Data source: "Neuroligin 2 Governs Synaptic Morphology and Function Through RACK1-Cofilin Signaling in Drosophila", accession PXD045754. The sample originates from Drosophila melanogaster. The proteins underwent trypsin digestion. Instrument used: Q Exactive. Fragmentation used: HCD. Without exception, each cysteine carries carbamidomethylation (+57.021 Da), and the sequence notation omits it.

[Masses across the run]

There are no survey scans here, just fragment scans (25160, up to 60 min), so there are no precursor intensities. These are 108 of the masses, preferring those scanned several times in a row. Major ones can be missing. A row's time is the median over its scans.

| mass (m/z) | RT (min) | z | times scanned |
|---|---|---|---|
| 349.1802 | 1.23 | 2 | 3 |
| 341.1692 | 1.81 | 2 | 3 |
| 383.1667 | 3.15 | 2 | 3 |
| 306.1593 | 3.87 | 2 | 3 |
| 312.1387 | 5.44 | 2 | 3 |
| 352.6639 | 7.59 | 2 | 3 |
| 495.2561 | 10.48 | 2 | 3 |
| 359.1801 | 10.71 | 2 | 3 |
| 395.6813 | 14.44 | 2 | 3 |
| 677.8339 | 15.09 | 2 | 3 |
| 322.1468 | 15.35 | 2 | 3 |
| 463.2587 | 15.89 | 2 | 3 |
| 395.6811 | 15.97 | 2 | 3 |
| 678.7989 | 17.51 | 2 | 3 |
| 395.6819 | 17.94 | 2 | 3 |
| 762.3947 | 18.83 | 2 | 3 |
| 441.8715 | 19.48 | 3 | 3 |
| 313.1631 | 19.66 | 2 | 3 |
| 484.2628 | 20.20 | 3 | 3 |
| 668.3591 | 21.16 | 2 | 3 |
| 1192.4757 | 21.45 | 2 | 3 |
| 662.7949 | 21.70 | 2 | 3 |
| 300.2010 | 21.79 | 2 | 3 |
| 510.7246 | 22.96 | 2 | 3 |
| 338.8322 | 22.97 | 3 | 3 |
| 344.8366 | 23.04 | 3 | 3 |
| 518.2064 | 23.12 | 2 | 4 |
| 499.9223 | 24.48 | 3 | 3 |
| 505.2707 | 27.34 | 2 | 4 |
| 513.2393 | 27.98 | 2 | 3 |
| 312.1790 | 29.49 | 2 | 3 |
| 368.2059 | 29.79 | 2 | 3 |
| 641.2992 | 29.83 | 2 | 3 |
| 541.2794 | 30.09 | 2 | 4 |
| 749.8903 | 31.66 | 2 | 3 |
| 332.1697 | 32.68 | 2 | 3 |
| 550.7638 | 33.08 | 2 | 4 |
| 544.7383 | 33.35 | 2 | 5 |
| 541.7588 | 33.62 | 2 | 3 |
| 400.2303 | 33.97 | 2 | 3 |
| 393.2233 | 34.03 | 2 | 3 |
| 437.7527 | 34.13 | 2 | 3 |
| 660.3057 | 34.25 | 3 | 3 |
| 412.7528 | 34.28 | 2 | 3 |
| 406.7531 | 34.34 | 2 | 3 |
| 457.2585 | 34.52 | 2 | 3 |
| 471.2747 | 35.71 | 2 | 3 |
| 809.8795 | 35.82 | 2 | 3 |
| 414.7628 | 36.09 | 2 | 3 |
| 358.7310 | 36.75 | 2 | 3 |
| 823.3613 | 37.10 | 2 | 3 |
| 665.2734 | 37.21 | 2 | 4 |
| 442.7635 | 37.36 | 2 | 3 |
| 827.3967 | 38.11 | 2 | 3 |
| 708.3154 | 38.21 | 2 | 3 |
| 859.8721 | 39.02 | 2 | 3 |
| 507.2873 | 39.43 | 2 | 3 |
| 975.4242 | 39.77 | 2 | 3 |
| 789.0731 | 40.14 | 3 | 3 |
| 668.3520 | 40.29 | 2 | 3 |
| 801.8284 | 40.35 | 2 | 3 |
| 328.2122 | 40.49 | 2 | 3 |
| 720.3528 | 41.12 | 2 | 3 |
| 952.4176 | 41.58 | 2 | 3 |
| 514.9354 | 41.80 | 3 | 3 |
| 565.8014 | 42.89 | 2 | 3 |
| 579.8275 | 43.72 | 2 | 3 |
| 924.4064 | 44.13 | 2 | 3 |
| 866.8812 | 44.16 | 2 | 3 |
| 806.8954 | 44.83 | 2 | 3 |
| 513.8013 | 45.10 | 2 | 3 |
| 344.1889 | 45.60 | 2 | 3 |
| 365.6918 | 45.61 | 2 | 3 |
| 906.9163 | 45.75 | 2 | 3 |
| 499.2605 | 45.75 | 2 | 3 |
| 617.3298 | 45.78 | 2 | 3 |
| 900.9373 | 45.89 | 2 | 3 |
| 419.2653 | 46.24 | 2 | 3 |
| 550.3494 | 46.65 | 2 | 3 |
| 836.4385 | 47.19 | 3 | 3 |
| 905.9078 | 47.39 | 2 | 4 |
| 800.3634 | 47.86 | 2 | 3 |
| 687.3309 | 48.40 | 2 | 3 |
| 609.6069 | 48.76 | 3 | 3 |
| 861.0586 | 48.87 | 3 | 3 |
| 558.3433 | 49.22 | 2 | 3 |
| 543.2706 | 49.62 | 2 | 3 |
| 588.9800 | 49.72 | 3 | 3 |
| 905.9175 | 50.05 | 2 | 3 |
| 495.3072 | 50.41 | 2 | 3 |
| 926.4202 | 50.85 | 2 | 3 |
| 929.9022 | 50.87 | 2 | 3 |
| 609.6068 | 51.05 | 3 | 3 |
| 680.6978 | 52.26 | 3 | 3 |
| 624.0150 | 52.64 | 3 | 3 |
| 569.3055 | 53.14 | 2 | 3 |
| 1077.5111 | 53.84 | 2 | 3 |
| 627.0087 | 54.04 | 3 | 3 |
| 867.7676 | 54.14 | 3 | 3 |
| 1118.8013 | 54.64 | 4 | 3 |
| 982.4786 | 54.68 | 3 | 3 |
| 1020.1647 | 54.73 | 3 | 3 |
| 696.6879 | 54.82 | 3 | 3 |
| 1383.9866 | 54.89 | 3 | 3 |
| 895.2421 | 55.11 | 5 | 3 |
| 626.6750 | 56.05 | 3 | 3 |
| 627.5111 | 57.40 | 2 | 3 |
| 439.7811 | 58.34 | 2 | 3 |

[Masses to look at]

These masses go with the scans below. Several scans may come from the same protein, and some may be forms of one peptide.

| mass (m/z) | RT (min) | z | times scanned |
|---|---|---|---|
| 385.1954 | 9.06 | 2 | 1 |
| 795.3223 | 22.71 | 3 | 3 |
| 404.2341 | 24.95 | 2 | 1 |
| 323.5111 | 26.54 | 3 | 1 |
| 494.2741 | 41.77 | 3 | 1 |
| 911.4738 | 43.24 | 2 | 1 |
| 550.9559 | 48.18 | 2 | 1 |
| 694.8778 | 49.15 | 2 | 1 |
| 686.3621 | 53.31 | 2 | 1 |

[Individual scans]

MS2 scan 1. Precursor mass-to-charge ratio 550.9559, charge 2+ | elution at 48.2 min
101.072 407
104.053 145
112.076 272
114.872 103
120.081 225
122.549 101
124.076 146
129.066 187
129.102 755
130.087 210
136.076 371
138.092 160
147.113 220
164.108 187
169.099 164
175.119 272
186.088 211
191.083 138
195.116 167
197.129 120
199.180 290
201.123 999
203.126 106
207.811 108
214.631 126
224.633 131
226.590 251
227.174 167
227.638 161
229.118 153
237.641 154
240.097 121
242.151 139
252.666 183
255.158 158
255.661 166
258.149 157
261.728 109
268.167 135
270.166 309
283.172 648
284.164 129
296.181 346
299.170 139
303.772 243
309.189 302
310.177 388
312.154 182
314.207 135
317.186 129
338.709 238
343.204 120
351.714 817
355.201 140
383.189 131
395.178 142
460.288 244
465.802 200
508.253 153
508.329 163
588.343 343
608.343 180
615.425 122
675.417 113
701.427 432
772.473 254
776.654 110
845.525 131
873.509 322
First choice: no confident match

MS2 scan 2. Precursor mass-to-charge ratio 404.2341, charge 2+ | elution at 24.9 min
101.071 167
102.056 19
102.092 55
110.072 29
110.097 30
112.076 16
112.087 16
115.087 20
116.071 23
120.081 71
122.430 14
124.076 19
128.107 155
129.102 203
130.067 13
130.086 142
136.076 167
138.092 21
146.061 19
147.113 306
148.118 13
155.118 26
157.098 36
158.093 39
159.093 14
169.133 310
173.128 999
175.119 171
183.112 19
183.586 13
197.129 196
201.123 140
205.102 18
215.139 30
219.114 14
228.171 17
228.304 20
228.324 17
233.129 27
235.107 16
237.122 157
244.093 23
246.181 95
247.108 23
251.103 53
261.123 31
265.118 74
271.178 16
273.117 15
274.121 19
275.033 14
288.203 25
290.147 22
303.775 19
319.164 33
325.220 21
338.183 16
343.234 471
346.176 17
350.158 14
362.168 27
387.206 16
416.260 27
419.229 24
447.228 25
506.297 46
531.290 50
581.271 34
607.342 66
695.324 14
First choice: TVTYPVK (prob. 0.99)
Source protein: RH04334p (Vajk2, Q8SZM2)
Fragment matches: a2 (173.128); y3 (343.234); internal PV-CO (169.133); y1 (147.113); y1-H2O (129.102); internal PV (197.129); Imm-Y (136.076); internal TY-CO (237.122); y1-NH3 (130.086); b2 (201.123); y2 (246.181); internal TY (265.118); y5 (607.342); y4 (506.297); internal YP (261.123); internal TYP (362.168); internal YP-CO (233.129); b4-H2O (447.228); internal TY-H2O (247.108); b2-H2O (183.112); y2-H2O (228.171); y1 isotope (148.118)

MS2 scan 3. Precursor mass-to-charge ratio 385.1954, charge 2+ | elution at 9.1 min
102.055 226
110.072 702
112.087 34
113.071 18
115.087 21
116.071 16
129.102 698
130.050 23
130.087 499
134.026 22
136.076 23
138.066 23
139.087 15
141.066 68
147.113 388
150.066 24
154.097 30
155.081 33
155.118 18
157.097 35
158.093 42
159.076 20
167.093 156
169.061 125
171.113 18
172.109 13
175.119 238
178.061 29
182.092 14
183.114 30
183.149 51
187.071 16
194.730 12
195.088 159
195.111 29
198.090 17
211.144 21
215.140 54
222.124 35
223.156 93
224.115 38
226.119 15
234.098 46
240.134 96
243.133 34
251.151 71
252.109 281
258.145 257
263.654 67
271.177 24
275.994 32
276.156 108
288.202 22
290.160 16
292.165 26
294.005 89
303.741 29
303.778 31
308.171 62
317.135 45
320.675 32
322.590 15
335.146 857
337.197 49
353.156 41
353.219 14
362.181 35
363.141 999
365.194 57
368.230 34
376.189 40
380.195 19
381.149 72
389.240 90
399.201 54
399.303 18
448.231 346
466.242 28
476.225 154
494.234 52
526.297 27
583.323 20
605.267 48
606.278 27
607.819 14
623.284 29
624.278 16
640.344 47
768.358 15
First choice: EGGHIEK (prob. 0.99)
Source protein: Protein disulfide-isomerase (Pdi, P54399)
Fragment matches: b4-H2O (363.141); Imm-H (110.072); y1-H2O (129.102); y1-NH3 (130.087); y1 (147.113); internal GGH (252.109); y2-H2O (258.145); a1 (102.055); internal GH (195.088); internal GH-CO (167.093); b5-H2O (476.225); b2-H2O (169.061); y2 (276.156); internal HI-CO (223.156); y3 (389.240); b4 (381.149); internal HI (251.151); y4^2+ (263.654); internal GHI (308.171); internal GGHI (365.194); internal IE-CO (215.140); b5 (494.234); b6-H2O (605.267); y6 (640.344); a4 (353.156); parent-H2O^2+ (376.189); internal HIE-H2O (362.181); internal IE (243.133); y6^2+ (320.675); b6 (623.284); a5 (466.242); y4 (526.297); y5^2+ (292.165); a2 (159.076); y5 (583.323); internal HIE (380.195); b2 (187.071)

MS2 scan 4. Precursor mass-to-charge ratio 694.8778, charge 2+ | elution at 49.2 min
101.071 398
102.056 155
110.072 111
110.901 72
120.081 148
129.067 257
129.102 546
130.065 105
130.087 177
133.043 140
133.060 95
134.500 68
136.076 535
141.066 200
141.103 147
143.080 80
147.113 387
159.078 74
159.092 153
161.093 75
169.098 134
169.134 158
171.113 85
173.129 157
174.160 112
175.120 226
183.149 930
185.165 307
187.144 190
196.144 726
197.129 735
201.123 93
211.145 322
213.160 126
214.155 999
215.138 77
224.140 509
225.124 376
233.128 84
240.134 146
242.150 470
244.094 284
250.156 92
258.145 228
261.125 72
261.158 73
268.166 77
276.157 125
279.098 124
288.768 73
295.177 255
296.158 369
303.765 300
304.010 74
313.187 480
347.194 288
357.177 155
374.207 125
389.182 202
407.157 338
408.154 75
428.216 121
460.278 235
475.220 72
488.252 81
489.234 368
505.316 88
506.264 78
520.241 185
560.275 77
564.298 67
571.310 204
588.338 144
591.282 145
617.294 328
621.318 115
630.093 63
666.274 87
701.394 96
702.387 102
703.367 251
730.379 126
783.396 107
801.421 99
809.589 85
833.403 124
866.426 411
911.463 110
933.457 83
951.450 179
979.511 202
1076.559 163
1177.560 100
First choice: QLAPIYDQLAEK (prob. 0.99)
Source protein: Protein disulfide-isomerase (Pdi, P54399)
Fragment matches: a2 (214.155); y1-H2O (129.102); Imm-Y (136.076); b2-H2O (224.140); b3 (313.187); b2 (242.150); y7 (866.426); a1 (101.071); y1 (147.113); b2-NH3 (225.124); b3-NH3 (296.158); internal PIYD (489.234); internal YDQ (407.157); internal PIYDQ (617.294); y3 (347.194); b3-H2O (295.177); y6 (703.367); y4 (460.278); y2-H2O (258.145); y5-NH3 (571.310); y8 (979.511); internal IYDQ (520.241); y1-NH3 (130.087); y9 (1076.559); Imm-E (102.056); internal DQL (357.177); y5 (588.338); internal PIYDQL (730.379); internal PIY (374.207); y2 (276.157); internal DQLA (428.216); b8-H2O (911.463); b7-H2O (783.396); b7 (801.421); b5-H2O (505.316)

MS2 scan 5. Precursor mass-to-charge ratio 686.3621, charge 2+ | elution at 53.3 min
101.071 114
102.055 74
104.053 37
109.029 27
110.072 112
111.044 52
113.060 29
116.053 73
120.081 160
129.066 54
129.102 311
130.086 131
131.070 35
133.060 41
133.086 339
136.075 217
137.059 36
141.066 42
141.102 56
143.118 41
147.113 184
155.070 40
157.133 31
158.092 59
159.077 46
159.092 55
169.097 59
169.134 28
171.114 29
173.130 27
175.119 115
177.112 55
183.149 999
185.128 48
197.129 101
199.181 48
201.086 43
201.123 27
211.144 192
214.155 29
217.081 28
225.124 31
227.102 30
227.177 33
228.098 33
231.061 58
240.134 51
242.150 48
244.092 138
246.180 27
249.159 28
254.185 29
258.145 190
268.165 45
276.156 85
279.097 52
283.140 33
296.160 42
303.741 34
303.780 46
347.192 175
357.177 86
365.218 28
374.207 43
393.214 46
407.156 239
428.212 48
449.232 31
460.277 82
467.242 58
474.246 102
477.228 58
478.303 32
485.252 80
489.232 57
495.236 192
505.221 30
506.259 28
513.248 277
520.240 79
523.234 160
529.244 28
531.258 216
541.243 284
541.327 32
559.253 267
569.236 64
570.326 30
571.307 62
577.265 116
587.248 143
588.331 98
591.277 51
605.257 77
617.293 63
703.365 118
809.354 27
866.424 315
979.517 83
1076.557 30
Relative to scan 4, the neutral mass is about 17.03 Da lighter. Shared peaks include scan 4's y2, y3, y4, y5, y6, y7, y8 and y9. Moved by the same mass: that scan's b2 to 225.124, b3 to 296.160.
First choice: (pyro)-QLAPIYDQLAEK (prob. 0.99)
Source protein: Protein disulfide-isomerase (Pdi, P54399)
Fragment matches: y7 (866.424); y1-H2O (129.102); internal YDQ (407.156); Imm-Y (136.075); y2-H2O (258.145); y1 (147.113); y3 (347.192); y1-NH3 (130.086); y6 (703.365); Imm-Q (101.071); a2 (197.129); y5 (588.331); internal DQL (357.177); y2 (276.156); y8 (979.517); y4 (460.277); internal IYDQ (520.240); Imm-E (102.055); internal PIYDQ (617.293); y5-NH3 (571.307); internal PIYD (489.232); internal DQLA (428.212); b4 (393.214); a3 (268.165); internal PIY (374.207); b3 (296.160); b2 (225.124); y5-H2O (570.326); y9 (1076.557); a4 (365.218)

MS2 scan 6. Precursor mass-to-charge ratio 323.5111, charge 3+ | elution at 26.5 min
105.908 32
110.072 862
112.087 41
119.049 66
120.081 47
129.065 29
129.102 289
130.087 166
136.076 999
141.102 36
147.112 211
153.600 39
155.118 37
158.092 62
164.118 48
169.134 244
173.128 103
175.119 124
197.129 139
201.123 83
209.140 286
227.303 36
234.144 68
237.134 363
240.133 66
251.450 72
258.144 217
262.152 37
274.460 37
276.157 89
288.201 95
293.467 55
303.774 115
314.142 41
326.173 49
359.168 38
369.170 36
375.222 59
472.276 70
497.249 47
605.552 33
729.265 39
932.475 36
First choice: HVPYPVEK (prob. 0.99)
Source protein: RH04334p (Vajk2, Q8SZM2)
Fragment matches: Imm-Y (136.076); Imm-H (110.072); b2 (237.134); y1-H2O (129.102); a2 (209.140); internal VP-CO (169.134); y2-H2O (258.144); y1 (147.112); y1-NH3 (130.087); internal VP (197.129); y2 (276.157); y4 (472.276); y3 (375.222); internal PVE (326.173); b4 (497.249)

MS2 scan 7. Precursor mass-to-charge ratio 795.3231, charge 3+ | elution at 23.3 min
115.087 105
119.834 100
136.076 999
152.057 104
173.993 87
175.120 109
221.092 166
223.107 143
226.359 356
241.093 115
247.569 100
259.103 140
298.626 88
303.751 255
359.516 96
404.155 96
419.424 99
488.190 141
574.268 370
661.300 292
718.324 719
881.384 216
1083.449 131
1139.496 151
First choice: unidentified

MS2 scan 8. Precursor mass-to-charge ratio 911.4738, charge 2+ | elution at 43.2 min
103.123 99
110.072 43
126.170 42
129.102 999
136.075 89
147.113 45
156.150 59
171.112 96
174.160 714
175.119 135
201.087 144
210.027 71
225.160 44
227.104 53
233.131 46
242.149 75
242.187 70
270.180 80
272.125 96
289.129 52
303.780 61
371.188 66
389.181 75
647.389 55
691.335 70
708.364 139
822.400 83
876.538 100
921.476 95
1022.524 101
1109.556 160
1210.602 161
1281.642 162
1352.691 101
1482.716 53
First choice: VGLAEAATSTVNPTTAYR (prob. 0.99)
Source protein: Enoyl-[acyl-carrier-protein] reductase, mitochondrial (Mecr, Q9V6U9)
Fragment matches: a2 (129.102); y12 (1281.642); y11 (1210.602); y10 (1109.556); internal AE (201.087); y6 (708.364); y1 (175.119); y9 (1022.524); internal GL (171.112); internal AEA (272.125); y8 (921.476); Imm-Y (136.075); b3 (270.180); internal GLA (242.149); y6-NH3 (691.335); a3 (242.187)

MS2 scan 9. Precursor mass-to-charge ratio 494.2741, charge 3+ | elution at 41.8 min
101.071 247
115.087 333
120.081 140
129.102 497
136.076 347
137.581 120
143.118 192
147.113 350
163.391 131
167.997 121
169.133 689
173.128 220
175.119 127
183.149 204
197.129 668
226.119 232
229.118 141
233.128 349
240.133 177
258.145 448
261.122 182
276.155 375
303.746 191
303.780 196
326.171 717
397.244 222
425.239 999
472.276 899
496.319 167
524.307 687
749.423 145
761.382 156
First choice: VPVEVPQPYPVEK (prob. 0.99)
Source protein: RH04334p (Vajk2, Q8SZM2)
Fragment matches: b4 (425.239); y4 (472.276); internal PVE (326.171); a2 (169.133); b5 (524.307); b2 (197.129); y1-H2O (129.102); y2-H2O (258.145); y2 (276.155); y1 (147.113); internal PY-CO (233.128); Imm-Y (136.076); Imm-Q (101.071); internal PQ (226.119); a4 (397.244); internal PY (261.122); b7 (749.423); internal VE (229.118)

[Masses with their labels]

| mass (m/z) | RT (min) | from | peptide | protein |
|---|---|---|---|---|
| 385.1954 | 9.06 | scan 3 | EGGHIEK | Pdi |
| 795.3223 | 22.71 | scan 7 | unlabelled | - |
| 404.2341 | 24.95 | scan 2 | TVTYPVK | Vajk2 |
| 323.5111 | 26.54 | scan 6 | HVPYPVEK | Vajk2 |
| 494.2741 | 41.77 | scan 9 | VPVEVPQPYPVEK | Vajk2 |
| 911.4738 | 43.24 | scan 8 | VGLAEAATSTVNPTTAYR | Mecr |
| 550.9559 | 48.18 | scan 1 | unlabelled | - |
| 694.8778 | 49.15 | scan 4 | QLAPIYDQLAEK | Pdi |
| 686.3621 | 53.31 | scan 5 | (pyro)-QLAPIYDQLAEK | Pdi |

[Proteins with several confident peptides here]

- Scans 2, 6 and 9: 3 peptides of RH04334p (Vajk2, Q8SZM2). These scans cover residues 99-113 and 136-148 of its 270 residues.
- Scans 3, 4 and 5: 2 peptides of Protein disulfide-isomerase (Pdi, P54399). These scans cover residues 264-270 and 402-413 of its 496 residues.